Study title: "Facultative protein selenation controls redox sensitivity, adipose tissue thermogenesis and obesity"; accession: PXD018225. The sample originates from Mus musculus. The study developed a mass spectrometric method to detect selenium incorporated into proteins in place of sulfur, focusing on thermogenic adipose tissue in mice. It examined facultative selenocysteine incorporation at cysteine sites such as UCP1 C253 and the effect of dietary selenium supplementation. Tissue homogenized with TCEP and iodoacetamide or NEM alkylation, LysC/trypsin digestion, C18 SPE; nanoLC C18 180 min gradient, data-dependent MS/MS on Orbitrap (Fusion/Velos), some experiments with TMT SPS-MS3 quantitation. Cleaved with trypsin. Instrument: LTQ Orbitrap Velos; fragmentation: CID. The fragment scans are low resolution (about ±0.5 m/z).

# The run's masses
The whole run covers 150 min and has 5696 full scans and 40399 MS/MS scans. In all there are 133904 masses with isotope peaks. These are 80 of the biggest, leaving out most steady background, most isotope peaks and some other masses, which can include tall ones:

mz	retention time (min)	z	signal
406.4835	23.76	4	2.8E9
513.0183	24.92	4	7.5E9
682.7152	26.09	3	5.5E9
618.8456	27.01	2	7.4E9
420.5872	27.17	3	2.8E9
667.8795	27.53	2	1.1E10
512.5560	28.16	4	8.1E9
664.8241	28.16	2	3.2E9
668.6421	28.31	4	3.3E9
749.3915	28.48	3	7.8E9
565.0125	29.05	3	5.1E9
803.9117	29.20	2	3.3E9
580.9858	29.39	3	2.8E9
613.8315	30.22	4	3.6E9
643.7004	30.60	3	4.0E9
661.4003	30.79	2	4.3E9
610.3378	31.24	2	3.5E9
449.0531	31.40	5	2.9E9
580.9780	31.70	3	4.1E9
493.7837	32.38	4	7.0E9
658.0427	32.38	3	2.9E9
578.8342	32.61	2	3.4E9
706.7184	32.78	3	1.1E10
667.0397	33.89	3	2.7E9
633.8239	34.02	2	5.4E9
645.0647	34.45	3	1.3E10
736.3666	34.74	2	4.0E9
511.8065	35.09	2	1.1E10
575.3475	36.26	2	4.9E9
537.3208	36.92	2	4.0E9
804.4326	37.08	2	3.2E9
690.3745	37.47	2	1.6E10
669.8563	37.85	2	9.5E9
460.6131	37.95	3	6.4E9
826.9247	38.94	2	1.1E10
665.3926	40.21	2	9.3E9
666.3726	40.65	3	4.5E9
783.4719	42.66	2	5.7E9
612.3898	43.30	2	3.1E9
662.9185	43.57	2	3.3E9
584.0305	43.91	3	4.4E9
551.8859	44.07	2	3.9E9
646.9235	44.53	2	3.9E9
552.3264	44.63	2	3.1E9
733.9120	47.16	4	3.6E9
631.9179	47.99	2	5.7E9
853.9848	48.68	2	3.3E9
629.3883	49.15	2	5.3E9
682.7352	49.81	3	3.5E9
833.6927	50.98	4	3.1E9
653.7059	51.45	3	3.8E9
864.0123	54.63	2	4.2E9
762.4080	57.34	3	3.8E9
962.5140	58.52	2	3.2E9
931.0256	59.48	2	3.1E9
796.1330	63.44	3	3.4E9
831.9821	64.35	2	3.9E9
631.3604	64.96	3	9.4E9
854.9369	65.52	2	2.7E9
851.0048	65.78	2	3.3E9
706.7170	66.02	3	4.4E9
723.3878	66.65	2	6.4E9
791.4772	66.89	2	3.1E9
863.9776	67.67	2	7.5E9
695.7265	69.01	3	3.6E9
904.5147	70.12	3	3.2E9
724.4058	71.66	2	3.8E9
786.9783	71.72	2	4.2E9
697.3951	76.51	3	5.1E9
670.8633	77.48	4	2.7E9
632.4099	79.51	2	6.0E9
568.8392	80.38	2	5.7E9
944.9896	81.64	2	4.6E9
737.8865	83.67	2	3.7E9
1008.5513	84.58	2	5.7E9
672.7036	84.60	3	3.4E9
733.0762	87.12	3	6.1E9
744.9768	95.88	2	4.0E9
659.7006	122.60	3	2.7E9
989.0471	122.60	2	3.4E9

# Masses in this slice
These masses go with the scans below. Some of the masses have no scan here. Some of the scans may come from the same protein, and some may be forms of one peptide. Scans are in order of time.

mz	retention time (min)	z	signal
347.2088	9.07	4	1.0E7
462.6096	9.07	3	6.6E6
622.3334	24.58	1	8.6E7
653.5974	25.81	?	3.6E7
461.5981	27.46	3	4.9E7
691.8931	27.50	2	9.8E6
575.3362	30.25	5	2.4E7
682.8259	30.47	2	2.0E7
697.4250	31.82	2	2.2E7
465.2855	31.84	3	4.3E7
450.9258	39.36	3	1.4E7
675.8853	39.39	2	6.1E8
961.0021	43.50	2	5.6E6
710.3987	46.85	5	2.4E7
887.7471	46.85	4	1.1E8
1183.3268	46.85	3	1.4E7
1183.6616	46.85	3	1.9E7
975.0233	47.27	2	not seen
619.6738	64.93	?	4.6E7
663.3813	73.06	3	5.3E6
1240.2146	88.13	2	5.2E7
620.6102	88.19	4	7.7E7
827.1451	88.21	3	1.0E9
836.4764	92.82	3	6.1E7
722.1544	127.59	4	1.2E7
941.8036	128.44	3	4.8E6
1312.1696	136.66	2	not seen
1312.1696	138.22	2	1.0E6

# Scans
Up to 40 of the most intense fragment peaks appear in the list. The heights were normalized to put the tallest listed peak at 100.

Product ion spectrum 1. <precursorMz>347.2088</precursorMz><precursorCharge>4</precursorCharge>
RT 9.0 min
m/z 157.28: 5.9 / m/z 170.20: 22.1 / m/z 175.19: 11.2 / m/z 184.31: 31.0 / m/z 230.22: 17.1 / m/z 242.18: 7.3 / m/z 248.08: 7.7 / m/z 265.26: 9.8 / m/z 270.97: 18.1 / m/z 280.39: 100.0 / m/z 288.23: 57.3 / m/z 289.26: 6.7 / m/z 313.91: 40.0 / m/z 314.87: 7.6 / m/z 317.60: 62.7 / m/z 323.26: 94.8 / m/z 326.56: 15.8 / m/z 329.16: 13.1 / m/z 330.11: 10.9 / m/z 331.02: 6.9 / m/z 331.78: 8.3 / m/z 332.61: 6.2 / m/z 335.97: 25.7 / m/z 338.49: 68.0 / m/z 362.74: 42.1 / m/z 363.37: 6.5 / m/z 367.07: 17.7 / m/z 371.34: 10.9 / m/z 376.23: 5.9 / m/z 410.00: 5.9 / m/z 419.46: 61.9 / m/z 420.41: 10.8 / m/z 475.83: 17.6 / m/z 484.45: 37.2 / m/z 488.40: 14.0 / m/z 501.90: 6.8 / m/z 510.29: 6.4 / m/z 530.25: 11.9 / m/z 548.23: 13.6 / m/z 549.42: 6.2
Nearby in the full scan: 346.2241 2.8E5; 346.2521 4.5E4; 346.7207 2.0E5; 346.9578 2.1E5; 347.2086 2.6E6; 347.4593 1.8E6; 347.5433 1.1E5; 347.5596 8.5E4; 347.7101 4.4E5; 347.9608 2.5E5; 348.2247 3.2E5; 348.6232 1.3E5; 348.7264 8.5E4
Peak identities: [(175.19, "y1"), (288.23, "y2"), (419.46, "y3"), (548.23, "y4"), (331.78, "y5++"), (510.29, "y6++"), (184.31, "b1++"), (362.74, "b2++"), (484.45, "b4++"), (367.07, "b1 or b5+++"), (420.41, "y3 13C"), (549.42, "y4 13C")]
Proposed peptide: (+229.16)-HK(+229.16)NEMLR
Confidence: very high
Protein: ATPase family AAA domain-containing protein 3A (Atad3a, Q925I1)

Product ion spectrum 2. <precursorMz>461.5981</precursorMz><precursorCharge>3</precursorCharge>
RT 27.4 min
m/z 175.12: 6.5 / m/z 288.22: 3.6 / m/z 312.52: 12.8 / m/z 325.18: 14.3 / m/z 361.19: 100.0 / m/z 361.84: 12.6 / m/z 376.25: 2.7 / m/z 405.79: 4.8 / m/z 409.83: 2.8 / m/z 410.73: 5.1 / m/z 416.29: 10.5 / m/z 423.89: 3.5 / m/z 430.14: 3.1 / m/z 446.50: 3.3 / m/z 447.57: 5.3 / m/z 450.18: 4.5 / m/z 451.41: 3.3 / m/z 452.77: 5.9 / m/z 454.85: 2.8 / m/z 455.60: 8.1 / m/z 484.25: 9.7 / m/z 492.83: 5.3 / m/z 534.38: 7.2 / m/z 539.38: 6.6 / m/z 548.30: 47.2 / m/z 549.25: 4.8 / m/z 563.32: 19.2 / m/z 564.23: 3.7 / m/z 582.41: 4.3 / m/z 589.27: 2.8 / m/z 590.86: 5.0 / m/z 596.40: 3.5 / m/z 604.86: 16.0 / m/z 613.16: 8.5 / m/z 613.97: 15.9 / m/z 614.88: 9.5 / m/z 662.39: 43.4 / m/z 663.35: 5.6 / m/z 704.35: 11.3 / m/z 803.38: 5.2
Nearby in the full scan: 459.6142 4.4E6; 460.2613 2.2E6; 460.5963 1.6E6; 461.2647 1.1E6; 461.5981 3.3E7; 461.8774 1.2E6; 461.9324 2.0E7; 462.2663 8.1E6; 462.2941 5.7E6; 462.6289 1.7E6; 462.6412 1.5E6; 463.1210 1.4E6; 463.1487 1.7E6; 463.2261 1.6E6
Peak identities: [(175.12, "y1"), (288.22, "y2"), (416.29, "y3"), (563.32, "y4"), (662.39, "y5"), (361.19, "b4++"), (410.73, "b5++"), (484.25, "b6++"), (548.30, "b7++"), (604.86, "b8++"), (589.27, "b3-NH3"), (704.35, "b4-NH3"), (455.60, "p-H2O+++"), (564.23, "y4 13C"), (663.35, "y5 13C")]
Proposed peptide: (+229.16)-RYGDVFQIR
Confidence: very high
Protein: Cytochrome P450 1B1 (Cyp1b1, Q64429)

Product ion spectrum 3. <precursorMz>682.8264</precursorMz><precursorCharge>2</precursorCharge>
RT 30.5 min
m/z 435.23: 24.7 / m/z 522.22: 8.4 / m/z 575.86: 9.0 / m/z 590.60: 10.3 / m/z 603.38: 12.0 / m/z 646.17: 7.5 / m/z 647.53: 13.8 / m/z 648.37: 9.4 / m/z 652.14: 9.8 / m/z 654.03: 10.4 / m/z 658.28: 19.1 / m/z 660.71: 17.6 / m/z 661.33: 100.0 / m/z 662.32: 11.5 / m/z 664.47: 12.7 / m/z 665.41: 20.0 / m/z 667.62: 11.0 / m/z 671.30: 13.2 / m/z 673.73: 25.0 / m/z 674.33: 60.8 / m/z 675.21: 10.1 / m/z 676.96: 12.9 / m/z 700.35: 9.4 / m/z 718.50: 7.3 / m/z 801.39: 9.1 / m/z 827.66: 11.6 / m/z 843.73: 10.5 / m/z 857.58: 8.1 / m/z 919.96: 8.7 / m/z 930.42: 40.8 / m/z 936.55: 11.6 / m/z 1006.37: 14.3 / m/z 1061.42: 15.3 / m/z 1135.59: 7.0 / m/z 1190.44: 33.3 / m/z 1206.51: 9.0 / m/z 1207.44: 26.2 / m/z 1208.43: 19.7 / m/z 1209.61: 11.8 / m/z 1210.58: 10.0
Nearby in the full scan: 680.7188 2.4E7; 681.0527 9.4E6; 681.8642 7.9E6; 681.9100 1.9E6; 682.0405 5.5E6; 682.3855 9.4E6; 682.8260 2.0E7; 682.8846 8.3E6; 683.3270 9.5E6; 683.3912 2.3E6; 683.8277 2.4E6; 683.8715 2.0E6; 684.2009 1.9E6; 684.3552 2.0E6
Peak identities: [(435.23, "y3"), (1006.37, "y7"), (700.35, "b3"), (801.39, "b4"), (930.42, "b5"), (1061.42, "b6"), (1190.44, "b7"), (673.73, "p-H2O++")]
Proposed peptide: (+229.16)-EC(+125.05)LTEMER
Confidence: very high
Protein: Glucose-induced degradation protein 8 homolog (Gid8, Q9D7M1)

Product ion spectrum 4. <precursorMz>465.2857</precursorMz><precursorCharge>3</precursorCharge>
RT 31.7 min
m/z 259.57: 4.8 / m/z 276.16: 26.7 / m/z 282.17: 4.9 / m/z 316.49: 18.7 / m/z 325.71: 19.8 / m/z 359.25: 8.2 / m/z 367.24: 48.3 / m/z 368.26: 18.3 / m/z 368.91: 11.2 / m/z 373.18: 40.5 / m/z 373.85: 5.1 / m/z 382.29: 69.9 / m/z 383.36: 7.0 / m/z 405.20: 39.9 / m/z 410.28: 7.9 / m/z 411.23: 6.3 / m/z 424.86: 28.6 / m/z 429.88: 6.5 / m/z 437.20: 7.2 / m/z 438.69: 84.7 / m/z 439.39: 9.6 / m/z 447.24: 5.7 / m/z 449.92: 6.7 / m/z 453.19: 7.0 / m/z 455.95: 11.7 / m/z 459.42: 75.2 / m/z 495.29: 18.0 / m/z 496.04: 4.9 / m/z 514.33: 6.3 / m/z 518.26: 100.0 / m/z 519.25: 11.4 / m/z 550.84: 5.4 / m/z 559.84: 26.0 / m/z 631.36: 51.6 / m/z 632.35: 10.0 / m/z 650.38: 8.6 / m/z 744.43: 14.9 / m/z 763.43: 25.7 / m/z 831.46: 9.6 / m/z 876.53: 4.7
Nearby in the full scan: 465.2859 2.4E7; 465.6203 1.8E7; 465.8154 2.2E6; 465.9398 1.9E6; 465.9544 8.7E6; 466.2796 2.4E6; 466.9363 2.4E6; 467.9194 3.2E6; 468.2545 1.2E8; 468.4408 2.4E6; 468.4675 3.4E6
Peak identities: [(276.16, "y2"), (405.20, "y3"), (518.26, "y4"), (259.57, "y4++"), (631.36, "y5"), (316.49, "y5++"), (744.43, "y6"), (831.46, "y7"), (514.33, "y9++"), (367.24, "b1"), (282.17, "b3++"), (650.38, "b4"), (325.71, "b4++"), (763.43, "b5"), (382.29, "b5++"), (876.53, "b6"), (438.69, "b6++"), (495.29, "b7++"), (559.84, "b8++"), (455.95, "y8-H2O++"), (429.88, "b6-H2O++"), (550.84, "b8-H2O++"), (373.18, "y6++ or b5-H2O++"), (459.42, "p-H2O+++"), (519.25, "y4 13C")]
Proposed peptide: (+229.16)-HVPSLILETR
Confidence: very high
Protein: Acetoacetyl-CoA synthetase (Aacs, Q9D2R0)

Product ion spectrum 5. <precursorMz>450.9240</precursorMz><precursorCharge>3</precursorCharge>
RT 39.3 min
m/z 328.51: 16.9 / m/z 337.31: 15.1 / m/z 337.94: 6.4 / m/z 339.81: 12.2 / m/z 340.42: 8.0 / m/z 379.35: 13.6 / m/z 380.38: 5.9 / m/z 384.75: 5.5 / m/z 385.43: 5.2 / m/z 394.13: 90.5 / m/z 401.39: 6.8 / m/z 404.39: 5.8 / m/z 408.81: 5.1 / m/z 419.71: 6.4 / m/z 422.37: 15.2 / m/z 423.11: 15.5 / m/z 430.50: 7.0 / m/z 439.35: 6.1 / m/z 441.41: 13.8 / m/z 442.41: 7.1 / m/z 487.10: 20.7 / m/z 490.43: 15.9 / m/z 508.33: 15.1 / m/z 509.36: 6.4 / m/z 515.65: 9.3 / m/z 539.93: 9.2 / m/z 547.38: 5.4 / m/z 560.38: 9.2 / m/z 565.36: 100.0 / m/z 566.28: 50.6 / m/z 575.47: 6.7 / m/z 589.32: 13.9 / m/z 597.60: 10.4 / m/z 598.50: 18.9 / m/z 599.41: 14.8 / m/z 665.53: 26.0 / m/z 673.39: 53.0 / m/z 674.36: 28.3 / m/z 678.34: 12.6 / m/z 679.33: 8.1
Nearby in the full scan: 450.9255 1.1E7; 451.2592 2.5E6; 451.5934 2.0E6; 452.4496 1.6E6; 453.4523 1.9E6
Peak identities: [(379.35, "y3"), (508.33, "y4"), (565.36, "y5"), (678.34, "y6"), (339.81, "y6++"), (560.38, "b4"), (673.39, "b5"), (337.31, "b5++"), (394.13, "b6++"), (422.37, "b7++"), (487.10, "b8++"), (384.75, "b6-H2O++"), (509.36, "y4 13C"), (674.36, "b5 13C")]
Proposed peptide: (+229.16)-TAGTLLGEGFR
Confidence: very high
Protein: ATPase family AAA domain-containing protein 3A (Atad3a, Q925I1)

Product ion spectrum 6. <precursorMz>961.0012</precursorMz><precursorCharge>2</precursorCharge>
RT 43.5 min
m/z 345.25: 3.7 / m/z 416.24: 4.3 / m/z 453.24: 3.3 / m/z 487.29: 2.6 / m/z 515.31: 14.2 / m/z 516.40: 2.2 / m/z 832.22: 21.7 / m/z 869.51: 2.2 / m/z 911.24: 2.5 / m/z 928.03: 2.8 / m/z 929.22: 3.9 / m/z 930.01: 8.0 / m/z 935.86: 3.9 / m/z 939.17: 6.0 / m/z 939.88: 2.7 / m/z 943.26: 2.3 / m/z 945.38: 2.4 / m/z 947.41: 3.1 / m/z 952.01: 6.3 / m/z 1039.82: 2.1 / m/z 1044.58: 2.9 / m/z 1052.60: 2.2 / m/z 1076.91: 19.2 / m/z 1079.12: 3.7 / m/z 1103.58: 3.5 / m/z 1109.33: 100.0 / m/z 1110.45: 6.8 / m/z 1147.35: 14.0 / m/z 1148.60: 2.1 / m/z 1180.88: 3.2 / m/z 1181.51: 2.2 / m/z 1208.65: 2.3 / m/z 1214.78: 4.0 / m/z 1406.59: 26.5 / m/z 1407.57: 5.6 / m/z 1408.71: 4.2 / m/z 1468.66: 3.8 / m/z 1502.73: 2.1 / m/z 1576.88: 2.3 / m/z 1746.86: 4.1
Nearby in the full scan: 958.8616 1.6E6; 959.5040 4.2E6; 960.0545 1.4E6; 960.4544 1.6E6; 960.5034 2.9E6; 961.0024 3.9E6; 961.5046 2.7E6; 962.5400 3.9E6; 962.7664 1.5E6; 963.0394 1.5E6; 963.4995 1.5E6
Peak identities: [(453.24, "y3"), (1052.60, "y9"), (1208.65, "y11"), (1406.59, "y13"), (1576.88, "y15"), (345.25, "b1"), (416.24, "b2"), (515.31, "b3"), (869.51, "b7"), (1468.66, "b13"), (1746.86, "b15"), (487.29, "a3"), (952.01, "p-H2O++"), (516.40, "b3 13C"), (1407.57, "y13 13C")]
Proposed peptide: (+229.16)-DAVPTGVLVTNGDYDR
Confidence: very high
Protein: Rab-like protein 3 (Rabl3, Q9D4V7)

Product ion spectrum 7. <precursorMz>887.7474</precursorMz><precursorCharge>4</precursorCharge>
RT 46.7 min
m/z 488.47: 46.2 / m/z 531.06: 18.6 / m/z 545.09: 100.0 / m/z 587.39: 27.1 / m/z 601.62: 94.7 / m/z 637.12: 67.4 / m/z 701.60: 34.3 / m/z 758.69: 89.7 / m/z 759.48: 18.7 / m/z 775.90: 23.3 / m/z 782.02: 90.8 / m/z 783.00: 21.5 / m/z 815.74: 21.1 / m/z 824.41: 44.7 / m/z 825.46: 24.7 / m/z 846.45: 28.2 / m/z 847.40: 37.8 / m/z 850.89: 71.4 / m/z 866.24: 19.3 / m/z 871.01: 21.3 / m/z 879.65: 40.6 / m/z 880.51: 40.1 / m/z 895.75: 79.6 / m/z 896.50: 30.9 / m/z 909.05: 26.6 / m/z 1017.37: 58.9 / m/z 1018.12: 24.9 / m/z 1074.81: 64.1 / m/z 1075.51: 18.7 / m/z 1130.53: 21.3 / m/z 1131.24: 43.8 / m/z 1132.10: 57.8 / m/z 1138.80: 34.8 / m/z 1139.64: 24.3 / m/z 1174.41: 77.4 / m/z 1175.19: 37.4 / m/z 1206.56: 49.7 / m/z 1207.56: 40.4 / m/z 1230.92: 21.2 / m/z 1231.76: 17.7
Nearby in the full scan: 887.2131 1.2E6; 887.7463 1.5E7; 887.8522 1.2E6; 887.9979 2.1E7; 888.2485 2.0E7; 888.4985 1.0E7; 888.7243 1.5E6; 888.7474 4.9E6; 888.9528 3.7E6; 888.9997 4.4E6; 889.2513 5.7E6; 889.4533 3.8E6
Peak identities: [(824.41, "y5"), (1206.56, "y9"), (895.75, "y12++"), (1017.37, "y14++"), (1074.81, "y15++"), (1138.80, "y16++"), (1174.41, "y17++"), (1230.92, "y18++"), (587.39, "b1"), (488.47, "b4++"), (545.09, "b5++"), (601.62, "b6++"), (637.12, "b7++"), (758.69, "b9++"), (815.74, "b10++"), (909.05, "b18+++"), (847.40, "b3 or y11++"), (825.46, "y5 13C"), (1207.56, "y9 13C")]
Proposed peptide: (+229.16)-K(+229.16)PYQLIAQDNEPEK(+229.16)PVADSETK(+229.16)M
Confidence: very high
Protein: Excitatory amino acid transporter 1 (Slc1a3, P56564)

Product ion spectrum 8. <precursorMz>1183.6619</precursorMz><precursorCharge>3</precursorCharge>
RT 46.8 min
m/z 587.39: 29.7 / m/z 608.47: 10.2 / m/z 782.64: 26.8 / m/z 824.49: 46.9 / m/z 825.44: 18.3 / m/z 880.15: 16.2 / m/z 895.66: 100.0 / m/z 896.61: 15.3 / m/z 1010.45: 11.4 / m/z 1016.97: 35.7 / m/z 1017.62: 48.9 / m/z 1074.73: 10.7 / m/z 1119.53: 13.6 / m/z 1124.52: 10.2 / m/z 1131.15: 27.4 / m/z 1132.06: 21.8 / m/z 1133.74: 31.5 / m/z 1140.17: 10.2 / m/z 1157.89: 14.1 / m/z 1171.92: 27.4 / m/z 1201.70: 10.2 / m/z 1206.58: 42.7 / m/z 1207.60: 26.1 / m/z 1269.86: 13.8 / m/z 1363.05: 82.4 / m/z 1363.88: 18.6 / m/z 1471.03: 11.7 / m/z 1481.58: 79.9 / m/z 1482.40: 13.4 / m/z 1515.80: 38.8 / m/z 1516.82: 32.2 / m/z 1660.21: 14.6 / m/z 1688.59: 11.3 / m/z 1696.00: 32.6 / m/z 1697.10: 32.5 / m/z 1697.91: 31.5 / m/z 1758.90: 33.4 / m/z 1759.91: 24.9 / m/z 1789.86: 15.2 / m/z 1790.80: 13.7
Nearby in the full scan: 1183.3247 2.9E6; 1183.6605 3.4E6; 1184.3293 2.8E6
Peak identities: [(608.47, "y3"), (824.49, "y5"), (1010.45, "y7"), (1206.58, "y9"), (782.64, "y10++"), (1789.86, "y12"), (895.66, "y12++"), (1016.97, "y14++"), (1074.73, "y15++"), (1481.58, "y22++"), (587.39, "b1"), (1201.70, "b6"), (1515.80, "b9"), (1758.90, "b11"), (880.15, "b11++"), (1171.92, "b14++"), (1269.86, "b16++"), (1363.05, "b18++"), (1471.03, "b20++"), (1133.74, "b22+++"), (825.44, "y5 13C"), (1207.60, "y9 13C"), (1516.82, "b9 13C"), (1759.91, "b11 13C"), (1790.80, "y12 13C")]
Proposed peptide: (+229.16)-K(+229.16)PYQLIAQDNEPEK(+229.16)PVADSETK(+229.16)M via the M+1 peak
Confidence: high
Protein: Excitatory amino acid transporter 1 (Slc1a3, P56564)

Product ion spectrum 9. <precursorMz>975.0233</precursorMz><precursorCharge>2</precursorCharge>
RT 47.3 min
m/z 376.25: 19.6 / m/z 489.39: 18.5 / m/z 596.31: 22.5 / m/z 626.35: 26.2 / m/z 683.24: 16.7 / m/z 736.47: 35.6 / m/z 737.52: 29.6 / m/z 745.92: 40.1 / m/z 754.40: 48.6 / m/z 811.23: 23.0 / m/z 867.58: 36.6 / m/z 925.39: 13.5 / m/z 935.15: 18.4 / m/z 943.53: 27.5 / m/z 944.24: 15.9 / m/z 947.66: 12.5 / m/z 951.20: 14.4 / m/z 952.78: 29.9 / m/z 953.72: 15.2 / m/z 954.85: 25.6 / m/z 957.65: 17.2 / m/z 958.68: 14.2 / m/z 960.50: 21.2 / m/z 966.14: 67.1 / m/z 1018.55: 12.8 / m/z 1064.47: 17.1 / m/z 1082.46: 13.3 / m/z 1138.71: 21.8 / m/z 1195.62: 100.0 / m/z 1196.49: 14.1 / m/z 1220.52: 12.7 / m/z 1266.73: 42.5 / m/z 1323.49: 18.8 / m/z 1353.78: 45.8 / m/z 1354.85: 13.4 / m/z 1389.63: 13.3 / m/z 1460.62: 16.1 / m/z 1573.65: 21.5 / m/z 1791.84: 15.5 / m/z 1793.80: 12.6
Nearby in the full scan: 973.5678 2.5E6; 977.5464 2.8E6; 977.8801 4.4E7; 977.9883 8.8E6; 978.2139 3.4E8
Peak identities: [(376.25, "y1"), (489.39, "y2"), (626.35, "y3"), (867.58, "y5"), (1138.71, "y8"), (1195.62, "y9"), (1266.73, "y10"), (1353.78, "y11"), (745.92, "y12++"), (596.31, "b4"), (683.24, "b5"), (811.23, "b7"), (1082.46, "b10"), (1323.49, "b12"), (1460.62, "b13"), (1573.65, "b14"), (736.47, "y4-H2O"), (951.20, "b9-H2O"), (1064.47, "b10-H2O"), (754.40, "y4 or b6"), (966.14, "p-H2O++"), (1196.49, "y9 13C"), (1354.85, "y11 13C")]
Proposed peptide: C(+125.05)MVHSAGGTLIQHLK(+229.16)
Confidence: very high
Protein: Acetoacetyl-CoA synthetase (Aacs, Q9D2R0)

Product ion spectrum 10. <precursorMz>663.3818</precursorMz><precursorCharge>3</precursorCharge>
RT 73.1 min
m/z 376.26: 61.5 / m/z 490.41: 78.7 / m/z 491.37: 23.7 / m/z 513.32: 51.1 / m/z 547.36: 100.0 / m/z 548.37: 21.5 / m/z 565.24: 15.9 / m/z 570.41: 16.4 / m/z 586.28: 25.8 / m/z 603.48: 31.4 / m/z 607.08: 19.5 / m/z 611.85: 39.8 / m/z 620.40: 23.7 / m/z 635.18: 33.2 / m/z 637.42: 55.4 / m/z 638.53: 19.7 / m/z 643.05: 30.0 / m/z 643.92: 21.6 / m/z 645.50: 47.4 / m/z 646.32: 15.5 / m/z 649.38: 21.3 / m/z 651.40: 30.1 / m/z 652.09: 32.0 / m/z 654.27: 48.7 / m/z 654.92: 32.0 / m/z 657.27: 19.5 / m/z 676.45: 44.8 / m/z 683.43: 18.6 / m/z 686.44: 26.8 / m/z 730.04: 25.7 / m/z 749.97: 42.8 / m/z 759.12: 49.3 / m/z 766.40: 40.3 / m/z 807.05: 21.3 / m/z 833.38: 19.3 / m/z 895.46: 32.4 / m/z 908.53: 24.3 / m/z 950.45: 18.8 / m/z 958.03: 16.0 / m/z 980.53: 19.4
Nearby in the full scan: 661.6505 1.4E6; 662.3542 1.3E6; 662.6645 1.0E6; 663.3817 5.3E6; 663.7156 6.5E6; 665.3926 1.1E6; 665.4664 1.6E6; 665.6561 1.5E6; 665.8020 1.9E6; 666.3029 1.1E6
Peak identities: [(376.26, "y1"), (490.41, "y2"), (637.42, "y3"), (766.40, "y4"), (895.46, "y5"), (654.27, "y9++"), (513.32, "b3"), (980.53, "b8"), (547.36, "b9++"), (611.85, "b10++"), (676.45, "b11++"), (749.97, "b12++"), (807.05, "b13++"), (620.40, "y3-NH3"), (491.37, "y2 13C"), (638.53, "y3 13C")]
Proposed peptide: (+229.16)-IGLPANANLEEFNK(+229.16)
Confidence: very high
Protein: CCA tRNA nucleotidyltransferase 1, mitochondrial (Trnt1, Q8K1J6)

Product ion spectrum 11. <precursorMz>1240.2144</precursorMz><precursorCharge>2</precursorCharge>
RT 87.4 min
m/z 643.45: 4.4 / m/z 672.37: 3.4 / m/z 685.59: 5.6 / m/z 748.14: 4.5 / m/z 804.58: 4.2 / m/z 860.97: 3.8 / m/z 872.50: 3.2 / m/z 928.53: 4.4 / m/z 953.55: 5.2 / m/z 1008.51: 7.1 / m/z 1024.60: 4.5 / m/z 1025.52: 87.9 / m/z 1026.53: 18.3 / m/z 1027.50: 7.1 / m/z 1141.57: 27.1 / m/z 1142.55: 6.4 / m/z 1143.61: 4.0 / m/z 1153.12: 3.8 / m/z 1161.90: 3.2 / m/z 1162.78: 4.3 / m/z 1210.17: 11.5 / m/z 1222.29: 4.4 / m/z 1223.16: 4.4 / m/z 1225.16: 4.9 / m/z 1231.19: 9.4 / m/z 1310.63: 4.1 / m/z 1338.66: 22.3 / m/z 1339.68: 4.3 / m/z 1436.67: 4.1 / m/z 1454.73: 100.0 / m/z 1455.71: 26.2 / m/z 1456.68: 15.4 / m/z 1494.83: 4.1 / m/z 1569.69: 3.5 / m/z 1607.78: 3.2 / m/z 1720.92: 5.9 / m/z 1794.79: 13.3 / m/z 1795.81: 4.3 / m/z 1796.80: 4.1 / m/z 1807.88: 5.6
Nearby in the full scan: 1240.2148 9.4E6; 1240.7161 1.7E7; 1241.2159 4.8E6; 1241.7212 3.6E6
Peak identities: [(672.37, "y6"), (872.50, "y8"), (1141.57, "y11"), (1454.73, "y14"), (1569.69, "y15"), (1794.79, "y17"), (1025.52, "b7"), (1338.66, "b10"), (1494.83, "b12"), (1607.78, "b13"), (1720.92, "b14"), (860.97, "b14++"), (1807.88, "b15"), (1153.12, "b20++"), (1436.67, "y14-H2O"), (1008.51, "b7-NH3"), (1310.63, "a10"), (1231.19, "p-H2O++"), (1026.53, "b7 13C"), (1142.55, "y11 13C"), (1339.68, "b10 13C"), (1455.71, "y14 13C"), (1795.81, "y17 13C")]
Proposed peptide: (+229.16)-LVSRPQDALEGVILSPSLEAR
Confidence: very high
Protein: ATPase family AAA domain-containing protein 3A (Atad3a, Q925I1)

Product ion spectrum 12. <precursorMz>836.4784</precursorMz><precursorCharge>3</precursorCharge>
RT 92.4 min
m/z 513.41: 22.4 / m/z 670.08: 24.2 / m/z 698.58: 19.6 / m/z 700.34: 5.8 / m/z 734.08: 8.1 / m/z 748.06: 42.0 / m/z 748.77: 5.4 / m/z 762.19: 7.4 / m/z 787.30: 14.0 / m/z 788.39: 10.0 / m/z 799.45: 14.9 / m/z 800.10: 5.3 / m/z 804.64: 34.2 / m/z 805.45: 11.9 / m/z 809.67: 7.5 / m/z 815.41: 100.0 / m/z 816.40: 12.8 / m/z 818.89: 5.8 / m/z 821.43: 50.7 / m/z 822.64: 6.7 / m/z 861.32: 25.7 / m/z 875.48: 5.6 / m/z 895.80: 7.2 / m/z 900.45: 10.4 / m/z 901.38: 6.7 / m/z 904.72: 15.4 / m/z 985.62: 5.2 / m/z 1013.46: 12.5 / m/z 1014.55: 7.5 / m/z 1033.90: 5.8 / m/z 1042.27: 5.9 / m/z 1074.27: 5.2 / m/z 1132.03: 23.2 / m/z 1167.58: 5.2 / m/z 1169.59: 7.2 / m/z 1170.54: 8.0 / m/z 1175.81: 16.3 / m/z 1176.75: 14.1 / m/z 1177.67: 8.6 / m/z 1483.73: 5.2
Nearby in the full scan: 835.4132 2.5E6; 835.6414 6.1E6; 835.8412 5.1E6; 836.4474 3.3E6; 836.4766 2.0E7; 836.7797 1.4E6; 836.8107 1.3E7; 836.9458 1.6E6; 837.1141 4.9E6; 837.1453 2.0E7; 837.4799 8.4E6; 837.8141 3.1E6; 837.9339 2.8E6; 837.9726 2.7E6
Relative to scan 11, this peptide measures about 28.00 Da heavier. Shared peaks include that scan's b14++. Shifted by that mass, divided by the ion's charge: scan 11's b20++ to 1167.58, y6 to 700.34, y8 to 900.45, y11 to 1169.59.
Peak identities: [(700.34, "y6"), (787.30, "y7"), (900.45, "y8"), (1013.46, "y9"), (1169.59, "y11"), (799.45, "y15++"), (1033.90, "y19++"), (513.41, "b7++"), (670.08, "b10++"), (698.58, "b11++"), (748.06, "b12++"), (804.64, "b13++"), (861.32, "b14++"), (904.72, "b15++"), (1132.03, "b19++"), (1167.58, "b20++"), (901.38, "y8 13C"), (1014.55, "y9 13C")]
Proposed peptide: (+229.16)-LVSRPQDALEGVILSPS(+27.99)LEAR
Confidence: moderate
Protein: ATPase family AAA domain-containing protein 3A (Atad3a, Q925I1), if the peptide is right

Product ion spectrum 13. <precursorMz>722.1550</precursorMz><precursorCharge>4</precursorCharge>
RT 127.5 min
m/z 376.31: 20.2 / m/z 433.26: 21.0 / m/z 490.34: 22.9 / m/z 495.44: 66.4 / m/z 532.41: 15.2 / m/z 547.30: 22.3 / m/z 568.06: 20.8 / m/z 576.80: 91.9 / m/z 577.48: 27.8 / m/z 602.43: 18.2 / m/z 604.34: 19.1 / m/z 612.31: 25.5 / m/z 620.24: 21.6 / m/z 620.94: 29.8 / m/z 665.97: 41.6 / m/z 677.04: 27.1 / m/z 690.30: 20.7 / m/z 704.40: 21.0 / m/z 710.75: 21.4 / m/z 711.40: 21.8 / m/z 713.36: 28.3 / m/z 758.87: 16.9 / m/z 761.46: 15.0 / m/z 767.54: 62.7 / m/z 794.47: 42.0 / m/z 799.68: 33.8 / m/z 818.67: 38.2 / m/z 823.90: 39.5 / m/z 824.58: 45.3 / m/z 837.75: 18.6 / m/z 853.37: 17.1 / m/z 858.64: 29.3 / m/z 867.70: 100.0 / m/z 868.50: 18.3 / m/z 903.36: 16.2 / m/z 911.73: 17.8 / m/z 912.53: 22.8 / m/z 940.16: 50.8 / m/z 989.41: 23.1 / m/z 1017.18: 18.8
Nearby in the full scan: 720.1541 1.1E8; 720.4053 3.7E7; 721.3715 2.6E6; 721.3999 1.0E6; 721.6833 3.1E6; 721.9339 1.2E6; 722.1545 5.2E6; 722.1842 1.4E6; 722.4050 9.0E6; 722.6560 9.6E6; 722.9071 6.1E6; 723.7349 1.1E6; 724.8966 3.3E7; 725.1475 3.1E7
Peak identities: [(376.31, "y1"), (433.26, "y2"), (490.34, "y3"), (547.30, "y4"), (604.34, "y5"), (989.41, "y10"), (495.44, "y10++"), (576.80, "y11++"), (620.24, "y12++"), (677.04, "y13++"), (1017.18, "y19++"), (612.31, "b4"), (853.37, "b7"), (767.54, "b13++"), (823.90, "b14++"), (867.70, "b15++"), (858.64, "b15-H2O++"), (940.16, "b16-H2O++")]
Proposed peptide: (+229.16)-TPPSPGSPLPFLLLSYPSGGSGGGGK(+229.16)
Confidence: high
Protein: Isoform 2 of Protein RUFY3 (Rufy3, Q9D394-2) (or a close relative)

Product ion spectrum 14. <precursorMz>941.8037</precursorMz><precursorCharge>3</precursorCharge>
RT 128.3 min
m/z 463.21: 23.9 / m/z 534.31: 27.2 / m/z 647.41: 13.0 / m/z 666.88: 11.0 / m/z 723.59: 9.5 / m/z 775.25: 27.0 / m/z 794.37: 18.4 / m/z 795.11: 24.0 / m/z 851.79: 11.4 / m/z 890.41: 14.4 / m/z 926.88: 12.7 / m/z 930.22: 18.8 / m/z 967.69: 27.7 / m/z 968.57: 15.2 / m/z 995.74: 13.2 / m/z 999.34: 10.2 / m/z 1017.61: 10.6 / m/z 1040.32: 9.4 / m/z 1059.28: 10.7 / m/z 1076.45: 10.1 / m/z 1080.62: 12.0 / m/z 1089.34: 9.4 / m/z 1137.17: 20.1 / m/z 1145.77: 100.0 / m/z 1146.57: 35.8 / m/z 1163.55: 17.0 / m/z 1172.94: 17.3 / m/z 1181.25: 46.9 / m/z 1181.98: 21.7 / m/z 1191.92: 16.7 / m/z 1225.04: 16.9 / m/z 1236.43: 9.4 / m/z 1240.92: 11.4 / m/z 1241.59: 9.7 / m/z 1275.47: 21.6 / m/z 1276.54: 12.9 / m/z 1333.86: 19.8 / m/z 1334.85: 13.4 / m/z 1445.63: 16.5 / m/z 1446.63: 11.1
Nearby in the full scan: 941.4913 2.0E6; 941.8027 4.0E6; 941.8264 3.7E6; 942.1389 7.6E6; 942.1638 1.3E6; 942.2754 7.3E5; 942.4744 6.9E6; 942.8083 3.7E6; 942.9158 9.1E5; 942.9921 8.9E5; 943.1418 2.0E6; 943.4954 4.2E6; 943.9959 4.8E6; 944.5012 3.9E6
Peak identities: [(463.21, "y2"), (534.31, "y3"), (647.41, "y4"), (890.41, "y6"), (1240.92, "y20++"), (1275.47, "b8"), (666.88, "b9++"), (1445.63, "b10"), (723.59, "b10++"), (967.69, "b15++"), (1145.77, "b18++"), (1181.25, "b19++"), (1225.04, "b20++"), (775.25, "y13++ or y5"), (1276.54, "b8 13C"), (1446.63, "b10 13C")]
Proposed peptide: (+229.16)-ISQMC(+125.05)NMLGLGDMNADQLASK(+229.16)
Confidence: high
Protein: ATPase GET3 (Get3, O54984)

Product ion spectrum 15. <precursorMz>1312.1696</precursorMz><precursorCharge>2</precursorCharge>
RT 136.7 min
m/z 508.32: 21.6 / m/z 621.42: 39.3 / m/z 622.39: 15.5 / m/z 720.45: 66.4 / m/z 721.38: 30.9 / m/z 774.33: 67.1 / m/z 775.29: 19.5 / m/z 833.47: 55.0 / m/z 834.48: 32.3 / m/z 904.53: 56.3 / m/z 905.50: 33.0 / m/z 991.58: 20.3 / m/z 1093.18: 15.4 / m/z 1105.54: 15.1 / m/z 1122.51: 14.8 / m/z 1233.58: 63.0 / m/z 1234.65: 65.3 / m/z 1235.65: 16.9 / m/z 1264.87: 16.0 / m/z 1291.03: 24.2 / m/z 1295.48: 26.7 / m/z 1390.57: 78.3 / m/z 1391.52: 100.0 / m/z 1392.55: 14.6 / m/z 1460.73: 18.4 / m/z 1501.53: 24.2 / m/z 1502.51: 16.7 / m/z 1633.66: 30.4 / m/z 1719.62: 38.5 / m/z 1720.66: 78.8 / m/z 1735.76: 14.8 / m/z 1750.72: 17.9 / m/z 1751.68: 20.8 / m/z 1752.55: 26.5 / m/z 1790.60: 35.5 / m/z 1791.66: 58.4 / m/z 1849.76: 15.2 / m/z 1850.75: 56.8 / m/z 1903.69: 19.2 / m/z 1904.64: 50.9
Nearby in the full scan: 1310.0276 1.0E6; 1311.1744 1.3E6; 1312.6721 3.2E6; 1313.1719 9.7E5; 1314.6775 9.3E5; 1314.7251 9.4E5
Peak identities: [(774.33, "y6"), (1390.57, "y11"), (1719.62, "y14"), (1790.60, "y15"), (1903.69, "y16"), (508.32, "b2"), (621.42, "b3"), (720.45, "b4"), (833.47, "b5"), (904.53, "b6"), (991.58, "b7"), (1105.54, "b8"), (1233.58, "b9"), (1849.76, "b14"), (1501.53, "y12-NH3"), (622.39, "b3 13C"), (721.38, "b4 13C"), (775.29, "y6 13C"), (834.48, "b5 13C"), (905.50, "b6 13C"), (1502.51, "y12-NH3 13C")]
Proposed peptide: (+229.16)-FMLVLASNQPEQFDWAINDR
Confidence: high
Protein: ATPase family AAA domain-containing protein 3A (Atad3a, Q925I1)

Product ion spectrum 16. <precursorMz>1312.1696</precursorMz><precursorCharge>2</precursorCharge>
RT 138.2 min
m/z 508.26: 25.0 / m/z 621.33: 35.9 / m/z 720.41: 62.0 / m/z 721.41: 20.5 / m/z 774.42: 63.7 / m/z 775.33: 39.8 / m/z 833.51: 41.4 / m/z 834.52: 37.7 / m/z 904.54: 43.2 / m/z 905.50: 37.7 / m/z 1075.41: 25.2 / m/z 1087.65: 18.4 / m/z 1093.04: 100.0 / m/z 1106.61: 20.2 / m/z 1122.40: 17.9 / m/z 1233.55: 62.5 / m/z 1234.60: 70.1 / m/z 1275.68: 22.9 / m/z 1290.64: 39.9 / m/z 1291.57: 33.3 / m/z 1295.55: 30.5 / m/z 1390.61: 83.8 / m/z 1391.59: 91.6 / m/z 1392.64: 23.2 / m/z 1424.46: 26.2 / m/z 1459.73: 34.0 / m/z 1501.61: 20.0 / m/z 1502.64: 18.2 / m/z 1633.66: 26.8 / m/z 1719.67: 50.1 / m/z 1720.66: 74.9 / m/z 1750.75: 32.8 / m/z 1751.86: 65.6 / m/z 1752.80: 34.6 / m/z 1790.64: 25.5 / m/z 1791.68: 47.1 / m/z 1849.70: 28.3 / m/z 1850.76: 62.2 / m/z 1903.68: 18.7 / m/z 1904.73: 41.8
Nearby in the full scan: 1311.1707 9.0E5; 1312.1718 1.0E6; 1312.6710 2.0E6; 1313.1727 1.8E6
Same precursor as scan 15, but 2 min later. Recurring here: scan 15's b5, b6, b9, y6, y11, y14, y15 and y16.
Peak identities: [(774.42, "y6"), (1390.61, "y11"), (1719.67, "y14"), (1790.64, "y15"), (1903.68, "y16"), (508.26, "b2"), (621.33, "b3"), (720.41, "b4"), (833.51, "b5"), (904.54, "b6"), (1233.55, "b9"), (1459.73, "b11"), (1501.61, "y12-NH3"), (1087.65, "b8-H2O"), (721.41, "b4 13C"), (775.33, "y6 13C"), (1391.59, "y11 13C"), (1502.64, "y12-NH3 13C")]
Proposed peptide: (+229.16)-FMLVLASNQPEQFDWAINDR
Confidence: high
Protein: ATPase family AAA domain-containing protein 3A (Atad3a, Q925I1)

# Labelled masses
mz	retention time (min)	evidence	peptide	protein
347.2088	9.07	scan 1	(+229.16)-HK(+229.16)NEMLR	Atad3a
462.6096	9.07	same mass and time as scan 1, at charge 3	(+229.16)-HK(+229.16)NEMLR	Atad3a
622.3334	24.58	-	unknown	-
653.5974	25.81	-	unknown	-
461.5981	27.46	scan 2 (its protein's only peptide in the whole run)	(+229.16)-RYGDVFQIR	Cyp1b1 (rests on one peptide)
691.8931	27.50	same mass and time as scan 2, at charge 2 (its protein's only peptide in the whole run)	(+229.16)-RYGDVFQIR	Cyp1b1 (rests on one peptide)
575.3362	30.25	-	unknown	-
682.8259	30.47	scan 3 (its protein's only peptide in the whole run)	(+229.16)-EC(+125.05)LTEMER	Gid8 (rests on one peptide)
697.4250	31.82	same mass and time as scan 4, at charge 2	(+229.16)-HVPSLILETR	Aacs
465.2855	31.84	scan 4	(+229.16)-HVPSLILETR	Aacs
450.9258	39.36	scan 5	(+229.16)-TAGTLLGEGFR	Atad3a
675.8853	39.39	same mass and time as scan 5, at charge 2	(+229.16)-TAGTLLGEGFR	Atad3a
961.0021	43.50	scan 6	(+229.16)-DAVPTGVLVTNGDYDR	Rabl3
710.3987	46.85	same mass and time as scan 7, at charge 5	(+229.16)-K(+229.16)PYQLIAQDNEPEK(+229.16)PVADSETK(+229.16)M	Slc1a3
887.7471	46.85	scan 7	(+229.16)-K(+229.16)PYQLIAQDNEPEK(+229.16)PVADSETK(+229.16)M	Slc1a3
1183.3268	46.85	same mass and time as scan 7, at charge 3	(+229.16)-K(+229.16)PYQLIAQDNEPEK(+229.16)PVADSETK(+229.16)M	Slc1a3
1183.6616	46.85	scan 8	(+229.16)-K(+229.16)PYQLIAQDNEPEK(+229.16)PVADSETK(+229.16)M via the M+1 peak	Slc1a3
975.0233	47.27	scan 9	C(+125.05)MVHSAGGTLIQHLK(+229.16)	Aacs
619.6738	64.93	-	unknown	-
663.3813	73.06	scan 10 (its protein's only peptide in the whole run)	(+229.16)-IGLPANANLEEFNK(+229.16)	Trnt1 (rests on one peptide)
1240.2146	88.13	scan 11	(+229.16)-LVSRPQDALEGVILSPSLEAR	Atad3a
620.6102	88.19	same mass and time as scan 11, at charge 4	(+229.16)-LVSRPQDALEGVILSPSLEAR	Atad3a
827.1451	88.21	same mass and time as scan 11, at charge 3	(+229.16)-LVSRPQDALEGVILSPSLEAR	Atad3a
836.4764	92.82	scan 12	(+229.16)-LVSRPQDALEGVILSPS(+27.99)LEAR (uncertain)	Atad3a, if the peptide is right
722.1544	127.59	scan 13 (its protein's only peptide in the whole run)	(+229.16)-TPPSPGSPLPFLLLSYPSGGSGGGGK(+229.16)	Rufy3 (or a close relative) (rests on one peptide)
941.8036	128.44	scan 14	(+229.16)-ISQMC(+125.05)NMLGLGDMNADQLASK(+229.16)	Get3
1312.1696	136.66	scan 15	(+229.16)-FMLVLASNQPEQFDWAINDR	Atad3a
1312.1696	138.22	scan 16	(+229.16)-FMLVLASNQPEQFDWAINDR	Atad3a

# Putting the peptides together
- Scans 1, 5, 11, 15 and 16: 4 peptides of ATPase family AAA domain-containing protein 3A (Atad3a, Q925I1). These scans cover residues 181-187, 227-237, 306-326 and 446-465 of its 591 residues. Scan 12 may belong here too.
- Scans 4 and 9: 2 peptides of Acetoacetyl-CoA synthetase (Aacs, Q9D2R0). These scans cover residues 299-313 and 615-624 of its 672 residues.